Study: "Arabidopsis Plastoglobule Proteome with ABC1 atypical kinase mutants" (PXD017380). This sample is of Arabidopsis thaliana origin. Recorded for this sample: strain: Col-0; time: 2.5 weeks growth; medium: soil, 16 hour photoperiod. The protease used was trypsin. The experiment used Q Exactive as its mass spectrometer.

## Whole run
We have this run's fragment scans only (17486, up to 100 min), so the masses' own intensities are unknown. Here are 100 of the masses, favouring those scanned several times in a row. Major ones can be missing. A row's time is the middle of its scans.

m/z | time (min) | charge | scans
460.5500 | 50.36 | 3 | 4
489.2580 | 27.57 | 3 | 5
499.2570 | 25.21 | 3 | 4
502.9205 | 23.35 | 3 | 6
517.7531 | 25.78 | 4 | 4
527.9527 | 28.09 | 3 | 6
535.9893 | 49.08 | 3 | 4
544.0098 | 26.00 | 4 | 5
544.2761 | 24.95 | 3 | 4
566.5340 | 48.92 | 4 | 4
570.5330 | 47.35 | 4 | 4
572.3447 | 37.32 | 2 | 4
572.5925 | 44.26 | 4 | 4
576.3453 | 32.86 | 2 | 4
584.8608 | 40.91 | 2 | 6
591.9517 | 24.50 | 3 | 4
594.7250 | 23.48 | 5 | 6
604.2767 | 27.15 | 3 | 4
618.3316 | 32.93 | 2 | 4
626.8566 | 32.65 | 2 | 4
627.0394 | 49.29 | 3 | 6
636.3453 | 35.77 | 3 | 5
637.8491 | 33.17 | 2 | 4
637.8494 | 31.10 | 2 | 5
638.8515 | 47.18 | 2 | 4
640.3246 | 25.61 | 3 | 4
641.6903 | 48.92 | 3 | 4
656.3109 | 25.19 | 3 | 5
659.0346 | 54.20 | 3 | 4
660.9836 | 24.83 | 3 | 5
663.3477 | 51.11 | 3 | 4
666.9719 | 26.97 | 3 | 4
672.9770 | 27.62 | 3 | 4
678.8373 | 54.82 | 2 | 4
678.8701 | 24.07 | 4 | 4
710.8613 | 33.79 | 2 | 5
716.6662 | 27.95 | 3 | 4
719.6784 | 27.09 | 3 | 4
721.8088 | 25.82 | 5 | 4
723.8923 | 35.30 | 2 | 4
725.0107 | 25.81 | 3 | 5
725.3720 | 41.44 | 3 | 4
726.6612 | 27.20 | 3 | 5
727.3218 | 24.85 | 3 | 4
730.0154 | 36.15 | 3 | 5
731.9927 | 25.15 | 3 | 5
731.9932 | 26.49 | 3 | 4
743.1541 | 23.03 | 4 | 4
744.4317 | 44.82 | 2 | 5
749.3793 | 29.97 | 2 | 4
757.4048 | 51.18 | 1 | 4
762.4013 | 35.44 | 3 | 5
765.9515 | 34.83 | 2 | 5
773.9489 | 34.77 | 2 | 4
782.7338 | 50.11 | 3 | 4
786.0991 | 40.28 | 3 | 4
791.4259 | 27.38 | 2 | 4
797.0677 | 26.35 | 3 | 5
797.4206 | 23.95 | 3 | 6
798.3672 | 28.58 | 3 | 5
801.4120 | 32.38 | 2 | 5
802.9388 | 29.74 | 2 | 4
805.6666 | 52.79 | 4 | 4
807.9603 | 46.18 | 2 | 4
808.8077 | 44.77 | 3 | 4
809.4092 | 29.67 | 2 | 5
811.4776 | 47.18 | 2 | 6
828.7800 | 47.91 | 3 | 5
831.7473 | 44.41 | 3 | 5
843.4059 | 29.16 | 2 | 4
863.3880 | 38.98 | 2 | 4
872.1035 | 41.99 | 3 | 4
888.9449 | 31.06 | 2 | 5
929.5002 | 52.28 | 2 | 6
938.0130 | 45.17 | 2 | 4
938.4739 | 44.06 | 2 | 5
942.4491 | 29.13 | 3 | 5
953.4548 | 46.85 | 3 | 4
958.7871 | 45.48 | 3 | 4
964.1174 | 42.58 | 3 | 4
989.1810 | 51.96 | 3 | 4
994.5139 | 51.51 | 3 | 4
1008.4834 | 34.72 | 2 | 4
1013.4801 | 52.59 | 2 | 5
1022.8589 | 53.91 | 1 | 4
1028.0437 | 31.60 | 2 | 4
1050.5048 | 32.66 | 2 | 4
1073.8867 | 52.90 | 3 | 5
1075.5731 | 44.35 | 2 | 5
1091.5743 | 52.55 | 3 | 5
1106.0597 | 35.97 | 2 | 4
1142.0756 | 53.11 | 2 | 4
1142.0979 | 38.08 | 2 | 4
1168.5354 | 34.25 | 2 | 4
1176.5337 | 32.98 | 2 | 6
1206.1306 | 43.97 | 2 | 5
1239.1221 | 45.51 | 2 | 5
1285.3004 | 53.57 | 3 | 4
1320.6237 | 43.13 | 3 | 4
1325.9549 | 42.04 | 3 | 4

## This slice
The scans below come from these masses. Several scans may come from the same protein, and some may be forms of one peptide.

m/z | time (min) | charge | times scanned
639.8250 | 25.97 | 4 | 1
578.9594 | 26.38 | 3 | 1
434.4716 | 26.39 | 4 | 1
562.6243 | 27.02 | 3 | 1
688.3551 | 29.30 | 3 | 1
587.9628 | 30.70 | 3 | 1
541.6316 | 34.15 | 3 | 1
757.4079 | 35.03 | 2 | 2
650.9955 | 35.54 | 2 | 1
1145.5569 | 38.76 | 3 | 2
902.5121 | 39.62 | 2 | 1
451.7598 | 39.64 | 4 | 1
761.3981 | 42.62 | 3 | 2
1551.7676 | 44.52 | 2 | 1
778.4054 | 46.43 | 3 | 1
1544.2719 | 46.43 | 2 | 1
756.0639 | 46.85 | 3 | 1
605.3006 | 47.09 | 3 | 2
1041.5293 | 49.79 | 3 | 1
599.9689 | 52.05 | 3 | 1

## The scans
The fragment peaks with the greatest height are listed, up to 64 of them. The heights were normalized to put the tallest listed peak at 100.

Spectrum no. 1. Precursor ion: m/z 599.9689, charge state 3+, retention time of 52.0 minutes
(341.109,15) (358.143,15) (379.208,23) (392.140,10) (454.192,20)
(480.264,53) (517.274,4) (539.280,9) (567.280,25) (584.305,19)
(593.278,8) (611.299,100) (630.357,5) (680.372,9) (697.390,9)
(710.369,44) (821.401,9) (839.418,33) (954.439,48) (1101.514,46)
Sequence: DNGALLIFDEVMTGFR
Probability correct: 99%
Competing matches: none
Source protein: Glutamate-1-semialdehyde 2,1-aminomutase 2, chloroplastic (GSA2, Q42522)
Peak annotations:
| m/z | ion |
|---|---|
| 611.299 | y5 |
| 480.264 | y4 |
| 954.439 | y8 |
| 1101.514 | y9 |
| 710.369 | y6 |
| 839.418 | y7 |
| 567.280 | b6-NH3 |
| 379.208 | y3 |
| 454.192 | b5-NH3 |
| 584.305 | b6 |
| 341.109 | b4-NH3 |
| 358.143 | b4 |
| 821.401 | y7-H2O |
| 697.390 | b7 |
| 680.372 | b7-NH3 |
| 593.278 | y5-H2O |

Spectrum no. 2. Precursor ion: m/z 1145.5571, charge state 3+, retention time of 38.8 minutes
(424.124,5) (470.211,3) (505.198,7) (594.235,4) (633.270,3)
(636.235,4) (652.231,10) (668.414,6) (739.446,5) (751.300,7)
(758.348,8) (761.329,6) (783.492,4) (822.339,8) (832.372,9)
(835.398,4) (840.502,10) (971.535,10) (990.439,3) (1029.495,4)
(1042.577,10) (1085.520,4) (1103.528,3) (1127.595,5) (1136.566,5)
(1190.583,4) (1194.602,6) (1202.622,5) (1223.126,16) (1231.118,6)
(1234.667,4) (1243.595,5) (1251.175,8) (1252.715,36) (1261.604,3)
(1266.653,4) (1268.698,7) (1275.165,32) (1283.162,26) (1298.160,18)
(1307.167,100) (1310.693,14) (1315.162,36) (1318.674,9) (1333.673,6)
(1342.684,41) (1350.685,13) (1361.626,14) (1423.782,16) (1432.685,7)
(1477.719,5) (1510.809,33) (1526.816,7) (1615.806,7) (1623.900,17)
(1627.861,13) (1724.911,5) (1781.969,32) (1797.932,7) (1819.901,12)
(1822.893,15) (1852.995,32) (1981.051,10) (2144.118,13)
Sequence: DIMEM[+31.9898]VAPAGPM[+15.9949]YQAGTLSGNPLAMTAGIHTLK
Probability correct: 55%
Competing matches: DIM[+31.9898]EMVAPAGPM[+15.9949]YQAGTLSGNPLAMTAGIHTLK (prob. 15%); DIMEM[+31.9898]VAPAGP[+15.9949]MYQAGTLSGNPLAMTAGIHTLK (prob. 10%)
Source protein: Glutamate-1-semialdehyde 2,1-aminomutase 2, chloroplastic (GSA2, Q42522) (or a close relative)
Peak annotations (top candidate):
| m/z | ion |
|---|---|
| 1307.167 | y26^2 |
| 1342.684 | y27^2 |
| 1252.715 | y12 |
| 1510.809 | y15 |
| 1275.165 | y26-CH4SO^2 |
| 1781.969 | y18 |
| 1852.995 | y19 |
| 1298.160 | y26-H2O^2 |
| 1623.900 | y16 |
| 1223.126 | y24^2 |
| 1423.782 | y14 |
| 1310.693 | y27-CH4SO^2 |
| 2144.118 | y21 |
| 1042.577 | y10 |
| 840.502 | y8 |
| 652.231 | b5 |
| 971.535 | y9 |
| 1981.051 | y20 |
| 822.339 | b7 |
| 751.300 | b6 |
| 668.414 | y6 |
| 1333.673 | y27-H2O^2 |
| 1194.602 | y23^2 |
| 1724.911 | y17 |
| 424.124 | int MEM[+31.9898] |
| 739.446 | y7 |
| 633.270 | int PAGPM[+15.9949]Y |
| 990.439 | b9 |
| 470.211 | int PAGPM[+15.9949] |

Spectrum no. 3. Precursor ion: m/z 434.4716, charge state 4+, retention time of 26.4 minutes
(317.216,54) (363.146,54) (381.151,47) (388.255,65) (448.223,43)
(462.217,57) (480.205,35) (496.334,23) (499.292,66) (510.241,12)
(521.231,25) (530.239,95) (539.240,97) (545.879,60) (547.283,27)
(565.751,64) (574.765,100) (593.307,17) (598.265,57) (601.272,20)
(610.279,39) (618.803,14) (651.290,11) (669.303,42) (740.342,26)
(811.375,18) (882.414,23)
Sequence: EHNVPFHTDAAQAIGK
Probability correct: 90%
Competing matches: none
Source protein: Cysteine desulfurase, mitochondrial (NIFS1, O49543)
Peak annotations:
| m/z | ion |
|---|---|
| 574.765 | b10^2 |
| 539.240 | b9^2 |
| 530.239 | b9-H2O^2 |
| 499.292 | y5-NH3 |
| 388.255 | y4 |
| 565.751 | b10-H2O^2 |
| 598.265 | int PFHTD |
| 317.216 | y3 |
| 381.151 | b3 |
| 669.303 | int PFHTDA |
| 610.279 | b11^2 |
| 601.272 | b11-H2O^2 |

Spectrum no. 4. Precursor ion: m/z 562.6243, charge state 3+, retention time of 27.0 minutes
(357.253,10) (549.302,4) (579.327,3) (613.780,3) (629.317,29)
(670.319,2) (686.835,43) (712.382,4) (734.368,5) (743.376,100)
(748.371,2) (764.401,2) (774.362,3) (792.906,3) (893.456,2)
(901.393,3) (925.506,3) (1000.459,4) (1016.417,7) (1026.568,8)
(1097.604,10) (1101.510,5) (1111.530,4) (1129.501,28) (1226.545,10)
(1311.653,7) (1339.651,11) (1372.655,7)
Sequence: TVIDC[+57.0215]ATGRPEEPIK
Probability correct: 99%
Competing matches: none
Source protein: hypothetical protein (AT9943_LOCUS17567, A0A7G2F3G0)
Peak annotations:
| m/z | ion |
|---|---|
| 743.376 | y13^2 |
| 686.835 | y12^2 |
| 629.317 | y11^2 |
| 357.253 | y3 |
| 1097.604 | y10 |
| 1026.568 | y9 |
| 1372.655 | y12 |
| 734.368 | y13-H2O^2 |
| 549.302 | y10^2 |
| 712.382 | y6 |
| 792.906 | y14^2 |
| 925.506 | y8 |

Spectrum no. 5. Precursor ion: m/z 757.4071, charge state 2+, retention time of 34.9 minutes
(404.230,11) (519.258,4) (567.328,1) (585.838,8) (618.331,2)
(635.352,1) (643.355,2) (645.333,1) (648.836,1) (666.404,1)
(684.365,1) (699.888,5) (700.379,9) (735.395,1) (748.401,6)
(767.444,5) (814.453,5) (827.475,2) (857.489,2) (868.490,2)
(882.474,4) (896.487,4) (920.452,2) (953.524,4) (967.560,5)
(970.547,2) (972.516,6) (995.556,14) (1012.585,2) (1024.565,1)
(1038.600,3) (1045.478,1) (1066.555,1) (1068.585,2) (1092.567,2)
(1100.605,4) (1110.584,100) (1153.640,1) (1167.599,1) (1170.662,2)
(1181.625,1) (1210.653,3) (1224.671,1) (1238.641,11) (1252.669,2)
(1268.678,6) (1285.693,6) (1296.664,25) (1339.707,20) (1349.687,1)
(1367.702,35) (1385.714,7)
Sequence: DLDTVRPVVDWAK
Probability correct: 99%
Competing matches: none
Source protein: Chloroplast stem-loop binding protein of 41 kDa a, chloroplastic (CSP41A, Q9LYA9)
Peak annotations:
| m/z | ion |
|---|---|
| 1110.584 | b10 |
| 1367.702 | b12 |
| 1296.664 | b11 |
| 1339.707 | a12 |
| 995.556 | b9 |
| 404.230 | y3 |
| 585.838 | y10^2 |
| 748.401 | precursor-H2O^2 |
| 1268.678 | y11-NH3 |
| 1285.693 | y11 |
| 967.560 | a9 |
| 814.453 | y7 |
| 699.888 | y12^2 |
| 519.258 | y4 |
| 953.524 | y8-NH3 |
| 896.487 | b8 |
| 1170.662 | y10 |
| 1092.567 | b10-H2O |
| 970.547 | y8 |
| 643.355 | y11^2 |
| 618.331 | y5 |
| 868.490 | a8 |
| 648.836 | b11^2 |
| 1349.687 | b12-H2O |
| 1153.640 | y10-NH3 |

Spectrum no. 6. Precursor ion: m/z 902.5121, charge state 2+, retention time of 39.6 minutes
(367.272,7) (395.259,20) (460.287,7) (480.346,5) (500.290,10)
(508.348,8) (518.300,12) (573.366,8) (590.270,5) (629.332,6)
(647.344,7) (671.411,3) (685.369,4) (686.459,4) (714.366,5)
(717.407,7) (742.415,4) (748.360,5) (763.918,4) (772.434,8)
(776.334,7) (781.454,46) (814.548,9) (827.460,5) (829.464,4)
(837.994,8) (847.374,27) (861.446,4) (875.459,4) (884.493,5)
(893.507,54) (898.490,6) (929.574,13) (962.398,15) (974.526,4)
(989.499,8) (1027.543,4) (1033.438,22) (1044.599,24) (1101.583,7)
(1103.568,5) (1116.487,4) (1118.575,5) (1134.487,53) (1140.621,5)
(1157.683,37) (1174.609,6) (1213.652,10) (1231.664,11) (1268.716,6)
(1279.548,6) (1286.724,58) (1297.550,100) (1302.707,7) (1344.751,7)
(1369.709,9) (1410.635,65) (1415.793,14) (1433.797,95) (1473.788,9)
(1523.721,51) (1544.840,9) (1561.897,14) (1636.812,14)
Sequence: EIKFELDDKILEALK
Probability correct: 99%
Competing matches: none
Source protein: Chloroplast stem-loop binding protein of 41 kDa a, chloroplastic (CSP41A, Q9LYA9)
Peak annotations:
| m/z | ion |
|---|---|
| 1433.797 | y12 |
| 1286.724 | y11 |
| 893.507 | precursor-H2O^2 |
| 781.454 | y13^2 |
| 1157.683 | y10 |
| 1044.599 | y9 |
| 1561.897 | y13 |
| 1415.793 | y12-H2O |
| 929.574 | y8 |
| 518.300 | b4 |
| 1231.664 | b10 |
| 500.290 | b4-H2O |
| 1213.652 | b10-H2O |
| 1544.840 | b13 |
| 814.548 | y7 |
| 1473.788 | b12 |
| 837.994 | y14^2 |
| 573.366 | y5 |
| 717.407 | y12^2 |
| 1344.751 | b11 |
| 647.344 | b5 |
| 460.287 | y4 |
| 629.332 | b5-H2O |
| 1268.716 | y11-H2O |
| 1118.575 | b9 |
| 875.459 | b7 |
| 686.459 | y6 |
| 742.415 | b6-H2O |
| 763.918 | b13-H2O^2 |
| 829.464 | b14^2 |

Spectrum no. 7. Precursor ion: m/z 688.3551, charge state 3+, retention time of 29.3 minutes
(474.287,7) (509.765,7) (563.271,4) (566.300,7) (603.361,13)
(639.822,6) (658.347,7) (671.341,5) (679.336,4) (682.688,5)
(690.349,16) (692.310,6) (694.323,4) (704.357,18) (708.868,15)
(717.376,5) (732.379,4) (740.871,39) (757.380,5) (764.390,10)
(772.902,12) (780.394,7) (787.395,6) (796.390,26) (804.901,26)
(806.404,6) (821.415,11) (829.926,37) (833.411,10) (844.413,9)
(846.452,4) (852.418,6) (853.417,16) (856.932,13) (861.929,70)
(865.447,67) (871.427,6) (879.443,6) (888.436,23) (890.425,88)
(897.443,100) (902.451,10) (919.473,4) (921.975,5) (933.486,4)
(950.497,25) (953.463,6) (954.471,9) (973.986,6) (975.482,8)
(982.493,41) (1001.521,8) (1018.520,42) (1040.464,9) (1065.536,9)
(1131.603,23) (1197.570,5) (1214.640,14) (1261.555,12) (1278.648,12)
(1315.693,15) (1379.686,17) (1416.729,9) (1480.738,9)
Sequence: VGIANQTTM[+15.9949]LKGETEEIGR
Probability correct: 99%
Competing matches: none
Source protein: 4-hydroxy-3-methylbut-2-enyl diphosphate reductase, chloroplastic (ISPH, Q94B35)
Peak annotations:
| m/z | ion |
|---|---|
| 897.443 | y16^2 |
| 890.425 | y8 |
| 861.929 | y15^2 |
| 865.447 | y16-CH4SO^2 |
| 1018.520 | y9 |
| 982.493 | y18^2 |
| 740.871 | y13^2 |
| 829.926 | y15-CH4SO^2 |
| 796.390 | y14-NH3^2 |
| 804.901 | y14^2 |
| 950.497 | y18-CH4SO^2 |
| 888.436 | y16-H2O^2 |
| 1131.603 | y10 |
| 704.357 | y6 |
| 1379.686 | y12 |
| 690.349 | y12^2 |
| 853.417 | y15-NH3^2 |
| 708.868 | y13-CH4SO^2 |
| 1315.693 | y12-CH4SO |
| 1214.640 | y11-CH4SO |
| 772.902 | y14-CH4SO^2 |
| 1278.648 | y11 |
| 833.411 | y7 |
| 1480.738 | y13 |
| 1416.729 | y13-CH4SO |
| 566.300 | y10^2 |
| 658.347 | y12-CH4SO^2 |
| 509.765 | y9^2 |
| 639.822 | y11^2 |
| 973.986 | y18-NH3^2 |
| 682.688 | precursor-NH3^3 |
| 671.341 | b13-H2O^2 |

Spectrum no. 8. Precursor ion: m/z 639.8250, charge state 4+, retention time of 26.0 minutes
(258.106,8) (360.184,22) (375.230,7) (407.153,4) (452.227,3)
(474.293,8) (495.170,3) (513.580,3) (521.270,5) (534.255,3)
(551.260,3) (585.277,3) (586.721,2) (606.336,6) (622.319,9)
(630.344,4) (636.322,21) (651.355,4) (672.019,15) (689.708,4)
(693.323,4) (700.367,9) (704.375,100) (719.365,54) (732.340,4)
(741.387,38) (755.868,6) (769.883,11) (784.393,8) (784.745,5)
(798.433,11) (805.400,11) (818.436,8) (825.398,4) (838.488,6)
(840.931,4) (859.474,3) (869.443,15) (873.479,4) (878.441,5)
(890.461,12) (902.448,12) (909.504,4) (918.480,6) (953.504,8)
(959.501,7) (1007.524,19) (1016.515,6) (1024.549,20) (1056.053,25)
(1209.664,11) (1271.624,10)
Sequence: STEQPPHVEGDAVK[+57.0215]ADAGHVVVEK
Probability correct: 40%
Competing matches: none
Source protein: Chloroplast stem-loop binding protein of 41 kDa a, chloroplastic (CSP41A, Q9LYA9), if the peptide is right
Peak annotations:
| m/z | ion |
|---|---|
| 704.375 | y20^3 |
| 1056.053 | y20^2 |
| 1024.549 | y10 |
| 1007.524 | y19^2 |
| 672.019 | y19^3 |
| 890.461 | y17^2 |
| 1209.664 | y11 |
| 953.504 | y9 |
| 474.293 | y4 |
| 375.230 | y3 |
| 838.488 | y8 |
| 840.931 | y16^2 |

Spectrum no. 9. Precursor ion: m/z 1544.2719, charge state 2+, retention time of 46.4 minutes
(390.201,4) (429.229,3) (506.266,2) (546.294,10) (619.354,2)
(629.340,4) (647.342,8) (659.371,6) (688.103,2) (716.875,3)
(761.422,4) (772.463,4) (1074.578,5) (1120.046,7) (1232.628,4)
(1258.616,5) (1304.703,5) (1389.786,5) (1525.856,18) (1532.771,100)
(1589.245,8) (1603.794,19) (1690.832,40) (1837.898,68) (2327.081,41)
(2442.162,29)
Sequence: LAFSEVLSSDTVFSAPMTETNSLLGVDQK picked at isotope +1
Probability correct: 90%
Competing matches: none
Source protein: hypothetical protein (AT9943_LOCUS17567, A0A7G2F3G0)
Peak annotations:
| m/z | ion |
|---|---|
| 1532.771 | y14 |
| 1837.898 | y17 |
| 2327.081 | y22 |
| 1690.832 | y16 |
| 1603.794 | y15 |
| 546.294 | y5 |
| 647.342 | b6 |
| 659.371 | y6 |
| 1074.578 | y10 |
| 390.201 | y3 |
| 629.340 | b6-H2O |
| 772.463 | y7 |

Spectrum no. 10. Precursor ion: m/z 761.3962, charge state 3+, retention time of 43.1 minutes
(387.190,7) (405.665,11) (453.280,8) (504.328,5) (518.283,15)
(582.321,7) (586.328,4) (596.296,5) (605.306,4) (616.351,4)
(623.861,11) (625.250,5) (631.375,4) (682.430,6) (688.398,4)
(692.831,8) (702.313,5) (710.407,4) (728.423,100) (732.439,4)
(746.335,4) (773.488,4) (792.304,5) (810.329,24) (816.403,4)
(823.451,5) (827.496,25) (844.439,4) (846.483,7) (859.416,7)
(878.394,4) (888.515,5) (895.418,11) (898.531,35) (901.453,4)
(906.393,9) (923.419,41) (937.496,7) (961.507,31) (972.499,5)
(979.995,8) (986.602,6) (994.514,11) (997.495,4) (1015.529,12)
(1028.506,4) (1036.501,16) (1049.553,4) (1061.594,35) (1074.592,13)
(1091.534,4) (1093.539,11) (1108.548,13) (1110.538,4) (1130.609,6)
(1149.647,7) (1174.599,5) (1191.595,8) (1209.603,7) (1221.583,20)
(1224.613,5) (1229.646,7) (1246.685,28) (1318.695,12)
Sequence: LC[+57.0215]GFM[+15.9949]QGLIGQYAVPILEEK
Probability correct: 99%
Competing matches: none
Source protein: hypothetical protein (AT9943_LOCUS17567, A0A7G2F3G0)
Peak annotations:
| m/z | ion |
|---|---|
| 728.423 | y6 |
| 923.419 | b8 |
| 1061.594 | y9 |
| 898.531 | y8 |
| 1246.685 | y11 |
| 827.496 | y7 |
| 810.329 | b7 |
| 1221.583 | b11 |
| 1036.501 | b9 |
| 518.283 | y4 |
| 895.418 | a8 |
| 906.393 | b8-NH3 |
| 582.321 | int PILEE |
| 1229.646 | y11-NH3 |
| 859.416 | b8-CH4SO |
| 387.190 | y3-H2O |
| 972.499 | b9-CH4SO |
| 625.250 | b5 |
| 586.328 | y10-H2O^2 |
| 710.407 | y6-H2O |
| 746.335 | b7-CH4SO |
| 631.375 | y5 |
Likely interfering peptide: IITHPNFNGNTLDNDIMLIK, charge 3, m/z 761.73; its peaks: y4 504.328, y6 732.439, b7 823.451, y7 846.483, b8 937.496, y8 961.507, b9 994.514, y9 1074.592, b11 1209.603

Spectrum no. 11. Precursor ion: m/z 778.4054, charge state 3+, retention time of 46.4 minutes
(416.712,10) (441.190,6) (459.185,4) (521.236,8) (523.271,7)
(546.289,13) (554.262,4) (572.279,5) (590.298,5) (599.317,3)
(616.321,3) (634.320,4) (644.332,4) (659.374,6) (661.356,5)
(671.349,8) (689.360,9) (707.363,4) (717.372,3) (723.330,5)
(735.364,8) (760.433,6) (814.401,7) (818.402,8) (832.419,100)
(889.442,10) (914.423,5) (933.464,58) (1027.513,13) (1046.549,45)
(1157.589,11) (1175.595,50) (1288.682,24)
Sequence: EM[+15.9949]LSLVENLLEITPTISSGDR
Probability correct: 99%
Competing matches: none
Source protein: 7-hydroxymethyl chlorophyll a reductase, chloroplastic (HCAR, Q8GS60)
Peak annotations:
| m/z | ion |
|---|---|
| 832.419 | y8 |
| 933.464 | y9 |
| 1175.595 | y11 |
| 1046.549 | y10 |
| 1288.682 | y12 |
| 1027.513 | b9-H2O |
| 1157.589 | y11-H2O |
| 416.712 | y8^2 |
| 689.360 | b6 |
| 735.364 | y7 |
| 521.236 | y5 |
| 671.349 | b6-H2O |
| 818.402 | b7 |
| 814.401 | y8-H2O |
| 914.423 | b8-H2O |
| 572.279 | b5-H2O |
| 459.185 | b4-H2O |
| 634.320 | y6 |

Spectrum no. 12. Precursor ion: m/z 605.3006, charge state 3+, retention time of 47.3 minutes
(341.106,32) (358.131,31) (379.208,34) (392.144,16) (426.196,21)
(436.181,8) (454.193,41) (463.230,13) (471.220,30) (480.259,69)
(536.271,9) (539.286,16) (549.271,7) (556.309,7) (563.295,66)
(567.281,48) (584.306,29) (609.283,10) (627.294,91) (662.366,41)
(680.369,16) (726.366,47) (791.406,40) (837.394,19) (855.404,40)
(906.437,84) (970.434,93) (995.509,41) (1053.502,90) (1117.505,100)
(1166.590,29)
Compared with scan 1, the neutral mass is about 16.00 Da heavier. The peaks in common include scan 1's b6, y3 and y4. Shifted by that mass: scan 1's y5 to 627.294, y6 to 726.366, y7 to 855.404, y8 to 970.434, y9 to 1117.505.
Sequence: DNGALLIFDEVM[+15.9949]TGFR
Probability correct: 99%
Competing matches: none
Source protein: Glutamate-1-semialdehyde 2,1-aminomutase 2, chloroplastic (GSA2, Q42522)
Peak annotations:
| m/z | ion |
|---|---|
| 1117.505 | y9 |
| 970.434 | y8 |
| 627.294 | y5 |
| 1053.502 | y9-CH4SO |
| 906.437 | y8-CH4SO |
| 480.259 | y4 |
| 563.295 | y5-CH4SO |
| 567.281 | b6-NH3 |
| 726.366 | y6 |
| 454.193 | b5-NH3 |
| 662.366 | y6-CH4SO |
| 791.406 | y7-CH4SO |
| 855.404 | y7 |
| 379.208 | y3 |
| 341.106 | b4-NH3 |
| 358.131 | b4 |
| 471.220 | b5 |
| 1166.590 | y10-CH4SO |
| 584.306 | b6 |
| 837.394 | y7-H2O |
| 680.369 | b7-NH3 |
| 392.144 | int FDE |
| 463.230 | y4-NH3 |
| 609.283 | y5-H2O |
| 556.309 | a6 |

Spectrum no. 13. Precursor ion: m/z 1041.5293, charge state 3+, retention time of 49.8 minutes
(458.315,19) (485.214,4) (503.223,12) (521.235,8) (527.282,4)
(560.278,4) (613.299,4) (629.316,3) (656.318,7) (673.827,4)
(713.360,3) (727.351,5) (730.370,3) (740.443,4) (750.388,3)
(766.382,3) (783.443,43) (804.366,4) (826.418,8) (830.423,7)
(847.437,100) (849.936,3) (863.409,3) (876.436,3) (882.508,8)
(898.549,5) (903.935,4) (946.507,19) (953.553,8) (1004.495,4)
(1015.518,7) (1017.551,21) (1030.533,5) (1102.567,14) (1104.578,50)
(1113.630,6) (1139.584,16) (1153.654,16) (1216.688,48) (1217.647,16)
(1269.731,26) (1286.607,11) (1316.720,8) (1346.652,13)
Sequence: GTSFGAPC[+57.0215]LLENVLAEM[+15.9949]VISAVPSIEM[+15.9949]VR
Probability correct: 90%
Competing matches: none
Source protein: Glutamate-1-semialdehyde 2,1-aminomutase 2, chloroplastic (GSA2, Q42522) (or a close relative)
Peak annotations:
| m/z | ion |
|---|---|
| 847.437 | y7 |
| 1104.578 | y10 |
| 783.443 | y7-CH4SO |
| 1017.551 | y9 |
| 946.507 | y8 |
| 1217.647 | y11 |
| 1346.652 | b13 |
| 503.223 | b6-H2O |
| 882.508 | y8-CH4SO |
| 953.553 | y9-CH4SO |
| 1316.720 | y12 |
| 521.235 | b6 |
| 830.423 | y7-NH3 |
| 727.351 | int PC[+57.0215]LLEN |
| 1004.495 | b10 |
| 750.388 | y6 |

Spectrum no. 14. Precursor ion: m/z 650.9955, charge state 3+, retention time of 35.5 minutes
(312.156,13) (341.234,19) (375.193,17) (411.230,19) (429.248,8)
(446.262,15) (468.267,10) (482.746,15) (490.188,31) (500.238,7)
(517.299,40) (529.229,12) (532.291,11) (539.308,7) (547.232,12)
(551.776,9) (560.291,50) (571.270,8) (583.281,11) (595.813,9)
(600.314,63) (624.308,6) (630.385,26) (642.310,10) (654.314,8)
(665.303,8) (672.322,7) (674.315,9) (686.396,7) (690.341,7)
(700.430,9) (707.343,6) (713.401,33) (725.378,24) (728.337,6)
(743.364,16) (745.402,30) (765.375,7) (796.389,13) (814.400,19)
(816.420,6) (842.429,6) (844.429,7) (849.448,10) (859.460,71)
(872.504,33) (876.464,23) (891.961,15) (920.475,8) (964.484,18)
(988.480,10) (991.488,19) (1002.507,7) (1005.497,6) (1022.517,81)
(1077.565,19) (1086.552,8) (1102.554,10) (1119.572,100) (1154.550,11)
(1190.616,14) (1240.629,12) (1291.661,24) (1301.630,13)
Sequence: AATSDTLTAPYNDIAAVEK
Probability correct: 99%
Competing matches: none
Source protein: Glutamate-1-semialdehyde 2,1-aminomutase 2, chloroplastic (GSA2, Q42522)
Peak annotations:
| m/z | ion |
|---|---|
| 1119.572 | y10 |
| 1022.517 | y9 |
| 859.460 | y8 |
| 560.291 | y10^2 |
| 517.299 | y5 |
| 745.402 | y7 |
| 630.385 | y6 |
| 1291.661 | y12 |
| 814.400 | b9-H2O |
| 743.364 | b8-H2O |
| 446.262 | y4 |
| 1190.616 | y11 |
| 529.229 | b6-H2O |
| 547.232 | b6 |
| 1102.554 | y10-NH3 |
| 642.310 | b7-H2O |
| 551.776 | y10-NH3^2 |
| 595.813 | y11^2 |
| 674.315 | int PYNDIA |
| 842.429 | y8-NH3 |
| 1005.497 | y9-NH3 |
Likely interfering peptide: IPEKLAFYDYIGNNPAK, charge 3, m/z 651.68; its peaks: y4 429.248, y6 600.314, y7 713.401, y8 876.464, y9 991.488, b9 1077.565, y10 1154.550, b10 1240.629, y11 1301.630

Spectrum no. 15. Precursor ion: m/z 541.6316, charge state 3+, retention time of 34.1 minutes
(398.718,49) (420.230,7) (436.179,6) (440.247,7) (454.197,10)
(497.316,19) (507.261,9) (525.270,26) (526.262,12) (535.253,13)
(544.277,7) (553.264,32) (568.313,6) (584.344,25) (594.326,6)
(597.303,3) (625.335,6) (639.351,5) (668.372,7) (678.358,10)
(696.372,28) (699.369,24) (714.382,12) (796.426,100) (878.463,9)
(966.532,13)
Sequence: AGSGVATLGLPDSPGVPK
Probability correct: 90%
Competing matches: none
Source protein: Glutamate-1-semialdehyde 2,1-aminomutase 2, chloroplastic (GSA2, Q42522) (or a close relative)
Peak annotations:
| m/z | ion |
|---|---|
| 796.426 | y8 |
| 398.718 | y8^2 |
| 553.264 | int PDSPGV |
| 696.372 | b9-H2O |
| 584.344 | y6 |
| 699.369 | y7 |
| 497.316 | y5 |
| 966.532 | y10 |
| 714.382 | b9 |
| 526.262 | b7-H2O |
| 454.197 | int PDSPG |
| 544.277 | b7 |
| 639.351 | b8-H2O |

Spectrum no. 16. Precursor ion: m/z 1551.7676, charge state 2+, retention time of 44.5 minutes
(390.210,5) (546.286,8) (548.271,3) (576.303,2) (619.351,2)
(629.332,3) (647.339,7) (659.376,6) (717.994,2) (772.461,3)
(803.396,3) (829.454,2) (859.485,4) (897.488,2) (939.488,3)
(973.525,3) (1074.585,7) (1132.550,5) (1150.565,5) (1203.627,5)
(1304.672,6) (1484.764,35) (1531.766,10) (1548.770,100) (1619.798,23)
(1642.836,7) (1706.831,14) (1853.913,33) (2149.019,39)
Sequence: LAFSEVLSSDTVFSAPM[+15.9949]TETNSLLGVDQK
Probability correct: 99%
Competing matches: none
Source protein: hypothetical protein (AT9943_LOCUS17567, A0A7G2F3G0)
Peak annotations:
| m/z | ion |
|---|---|
| 1548.770 | y14 |
| 1484.764 | y14-CH4SO |
| 1853.913 | y17 |
| 1619.798 | y15 |
| 1706.831 | y16 |
| 546.286 | y5 |
| 1642.836 | y16-CH4SO |
| 647.339 | b6 |
| 1074.585 | y10 |
| 659.376 | y6 |
| 1304.672 | y12 |
| 1132.550 | b11-H2O |
| 1150.565 | b11 |
| 1203.627 | y11 |
| 859.485 | y8 |
| 548.271 | b5 |
| 772.461 | y7 |
| 629.332 | b6-H2O |
| 973.525 | y9 |
| 829.454 | b8-H2O |

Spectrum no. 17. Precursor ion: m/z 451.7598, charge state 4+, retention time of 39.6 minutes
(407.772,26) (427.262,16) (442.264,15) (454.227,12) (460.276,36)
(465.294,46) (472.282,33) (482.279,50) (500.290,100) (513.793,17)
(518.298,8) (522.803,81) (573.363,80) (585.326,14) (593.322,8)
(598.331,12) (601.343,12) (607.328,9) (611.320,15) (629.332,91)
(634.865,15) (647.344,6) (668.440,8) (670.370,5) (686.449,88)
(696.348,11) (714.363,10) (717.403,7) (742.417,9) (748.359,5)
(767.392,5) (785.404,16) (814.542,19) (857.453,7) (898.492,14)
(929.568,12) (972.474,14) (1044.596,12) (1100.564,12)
The same neutral mass as scan 6, at another charge and at about the same time. Shared peaks include scan 6's b5, y4, y5, y6, y7, y8, y9 and y12^2.
Sequence: EIKFELDDKILEALK
Probability correct: 99%
Competing matches: none
Source protein: Chloroplast stem-loop binding protein of 41 kDa a, chloroplastic (CSP41A, Q9LYA9)
Peak annotations:
| m/z | ion |
|---|---|
| 500.290 | b4-H2O |
| 629.332 | b5-H2O |
| 686.449 | y6 |
| 522.803 | y9^2 |
| 573.363 | y5 |
| 465.294 | y8^2 |
| 460.276 | y4 |
| 407.772 | y7^2 |
| 814.542 | y7 |
| 513.793 | y9-H2O^2 |
| 634.865 | y11-H2O^2 |
| 442.264 | y4-H2O |
| 972.474 | b8-H2O |
| 1100.564 | b9-H2O |
| 929.568 | y8 |
| 1044.596 | y9 |
| 742.417 | b6-H2O |
| 607.328 | b10-H2O^2 |
| 668.440 | y6-H2O |
| 518.298 | b4 |
| 857.453 | b7-H2O |
| 717.403 | y12^2 |
| 647.344 | b5 |

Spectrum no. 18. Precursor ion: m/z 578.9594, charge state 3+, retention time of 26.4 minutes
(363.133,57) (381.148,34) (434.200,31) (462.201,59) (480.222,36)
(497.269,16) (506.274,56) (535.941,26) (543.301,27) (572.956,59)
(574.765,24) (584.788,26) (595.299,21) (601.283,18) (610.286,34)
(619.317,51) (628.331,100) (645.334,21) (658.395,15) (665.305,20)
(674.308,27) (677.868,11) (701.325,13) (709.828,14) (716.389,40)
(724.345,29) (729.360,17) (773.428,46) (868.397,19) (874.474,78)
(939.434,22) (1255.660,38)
Same neutral mass as scan 3, in a different charge state and at about the same time. The peaks in common include scan 3's b3, b10^2 and b11^2.
Sequence: EHNVPFHTDAAQAIGK
Probability correct: 99%
Competing matches: none
Source protein: Cysteine desulfurase, mitochondrial (NIFS1, O49543)
Peak annotations:
| m/z | ion |
|---|---|
| 628.331 | y12^2 |
| 874.474 | y9 |
| 462.201 | b4-H2O |
| 572.956 | precursor-H2O^3 |
| 506.274 | y10^2 |
| 619.317 | y12-H2O^2 |
| 773.428 | y8 |
| 1255.660 | y12 |
| 480.222 | b4 |
| 381.148 | b3 |
| 610.286 | b11^2 |
| 724.345 | b6 |
| 674.308 | b12^2 |
| 574.765 | b10^2 |
| 665.305 | b12-H2O^2 |
| 601.283 | b11-H2O^2 |
| 497.269 | y10-H2O^2 |
| 658.395 | y7 |
| 709.828 | b13^2 |
| 701.325 | b13-NH3^2 |
| 677.868 | y13^2 |

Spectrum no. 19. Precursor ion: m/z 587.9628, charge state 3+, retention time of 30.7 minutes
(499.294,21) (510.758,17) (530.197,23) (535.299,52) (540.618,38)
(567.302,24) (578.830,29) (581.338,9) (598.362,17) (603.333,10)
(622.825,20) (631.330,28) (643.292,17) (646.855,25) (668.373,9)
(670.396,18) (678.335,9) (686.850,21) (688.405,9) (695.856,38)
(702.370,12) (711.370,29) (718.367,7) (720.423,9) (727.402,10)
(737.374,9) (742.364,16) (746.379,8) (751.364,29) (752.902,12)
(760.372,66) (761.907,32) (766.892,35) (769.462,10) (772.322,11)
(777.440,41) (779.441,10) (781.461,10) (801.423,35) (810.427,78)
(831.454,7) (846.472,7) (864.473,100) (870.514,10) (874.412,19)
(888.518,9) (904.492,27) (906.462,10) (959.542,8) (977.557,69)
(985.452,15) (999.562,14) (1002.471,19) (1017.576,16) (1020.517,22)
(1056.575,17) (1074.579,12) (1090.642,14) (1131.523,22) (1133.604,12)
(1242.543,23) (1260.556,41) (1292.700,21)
Sequence: EIEEQLNYRPDDLK
Probability correct: 90%
Competing matches: none
Source protein: Bifunctional D-cysteine desulfhydrase/1-aminocyclopropane-1-carboxylate deaminase, mitochondrial (DCD, F4HYF3)
Peak annotations:
| m/z | ion |
|---|---|
| 760.372 | y12^2 |
| 695.856 | y11^2 |
| 751.364 | y12-H2O^2 |
| 631.330 | y10^2 |
| 567.302 | y9^2 |
| 1020.517 | y8 |
| 686.850 | y11-H2O^2 |
| 622.825 | y10-NH3^2 |
| 510.758 | y8^2 |
| 742.364 | b6 |
| 1133.604 | y9 |
| 906.462 | y7 |

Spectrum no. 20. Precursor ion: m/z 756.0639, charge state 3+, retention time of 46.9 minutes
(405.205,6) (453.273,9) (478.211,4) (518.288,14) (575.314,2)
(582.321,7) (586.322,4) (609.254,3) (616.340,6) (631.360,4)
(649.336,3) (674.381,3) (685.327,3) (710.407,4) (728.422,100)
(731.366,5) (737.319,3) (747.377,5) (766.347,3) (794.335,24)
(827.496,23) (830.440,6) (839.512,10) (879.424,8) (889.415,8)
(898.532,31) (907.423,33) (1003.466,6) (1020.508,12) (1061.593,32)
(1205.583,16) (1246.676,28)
Relative to scan 10, the neutral mass is about 16.00 Da lighter. The peaks in common include that scan's y4, y5, y6, y7, y8, y9 and y11. Shifted by that mass: that scan's b5 to 609.254, b7 to 794.335, b8 to 907.423, b9 to 1020.508, b11 to 1205.583.
Sequence: LC[+57.0215]GFMQGLIGQYAVPILEEK
Probability correct: 99%
Competing matches: none
Source protein: hypothetical protein (AT9943_LOCUS17567, A0A7G2F3G0)
Peak annotations:
| m/z | ion |
|---|---|
| 728.422 | y6 |
| 907.423 | b8 |
| 1061.593 | y9 |
| 898.532 | y8 |
| 1246.676 | y11 |
| 794.335 | b7 |
| 827.496 | y7 |
| 1205.583 | b11 |
| 518.288 | y4 |
| 1020.508 | b9 |
| 453.273 | int PILE |
| 879.424 | a8 |
| 889.415 | b8-H2O |
| 582.321 | int PILEE |
| 1003.466 | b9-NH3 |
| 405.205 | y3 |
| 710.407 | y6-H2O |
| 631.360 | y5 |
| 586.322 | y10-H2O^2 |
| 478.211 | b4 |
| 766.347 | a7 |
| 737.319 | b6 |
| 609.254 | b5 |

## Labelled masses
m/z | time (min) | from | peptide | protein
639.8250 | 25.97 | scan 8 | STEQPPHVEGDAVK[+57.0215]ADAGHVVVEK (only a guess) | CSP41A, if the peptide is right
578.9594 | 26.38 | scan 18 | EHNVPFHTDAAQAIGK | NIFS1
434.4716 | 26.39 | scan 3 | EHNVPFHTDAAQAIGK | NIFS1
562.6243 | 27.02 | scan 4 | TVIDC[+57.0215]ATGRPEEPIK | hypothetical protein (A0A7G2F3G0)
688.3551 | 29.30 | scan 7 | VGIANQTTM[+15.9949]LKGETEEIGR | ISPH
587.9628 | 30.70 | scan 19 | EIEEQLNYRPDDLK | DCD
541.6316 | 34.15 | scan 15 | AGSGVATLGLPDSPGVPK | GSA2 (or a close relative)
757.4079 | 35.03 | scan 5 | DLDTVRPVVDWAK | CSP41A
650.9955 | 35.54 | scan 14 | AATSDTLTAPYNDIAAVEK | GSA2
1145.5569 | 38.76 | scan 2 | DIMEM[+31.9898]VAPAGPM[+15.9949]YQAGTLSGNPLAMTAGIHTLK (site uncertain) | GSA2 (or a close relative)
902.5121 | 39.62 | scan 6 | EIKFELDDKILEALK | CSP41A
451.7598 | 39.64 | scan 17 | EIKFELDDKILEALK | CSP41A
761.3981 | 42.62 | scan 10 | LC[+57.0215]GFM[+15.9949]QGLIGQYAVPILEEK | hypothetical protein (A0A7G2F3G0)
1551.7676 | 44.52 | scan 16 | LAFSEVLSSDTVFSAPM[+15.9949]TETNSLLGVDQK | hypothetical protein (A0A7G2F3G0)
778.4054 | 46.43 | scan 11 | EM[+15.9949]LSLVENLLEITPTISSGDR | HCAR
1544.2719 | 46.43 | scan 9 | LAFSEVLSSDTVFSAPMTETNSLLGVDQK picked at isotope +1 | hypothetical protein (A0A7G2F3G0)
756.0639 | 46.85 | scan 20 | LC[+57.0215]GFMQGLIGQYAVPILEEK | hypothetical protein (A0A7G2F3G0)
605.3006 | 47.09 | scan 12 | DNGALLIFDEVM[+15.9949]TGFR | GSA2
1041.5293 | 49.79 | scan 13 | GTSFGAPC[+57.0215]LLENVLAEM[+15.9949]VISAVPSIEM[+15.9949]VR | GSA2 (or a close relative)
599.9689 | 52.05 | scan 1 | DNGALLIFDEVMTGFR | GSA2

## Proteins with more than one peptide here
- Scans 1, 2, 12, 13, 14 and 15: 5 peptides of Glutamate-1-semialdehyde 2,1-aminomutase 2, chloroplastic (GSA2, Q42522). These scans cover residues 129-157, 200-236, 276-291 and 328-360 of its 472 residues. 3 of the peptides could also come from a close relative.
- Scans 4, 9, 10, 16 and 20: 3 peptides of hypothetical protein (AT9943_LOCUS17567, A0A7G2F3G0). These scans cover residues 504-518, 579-598 and 690-718 of its 752 residues.
- Scans 5, 6 and 17: 2 peptides of Chloroplast stem-loop binding protein of 41 kDa a, chloroplastic (CSP41A, Q9LYA9). These scans cover residues 168-180 and 387-401 of its 406 residues. Scan 8 may belong here too.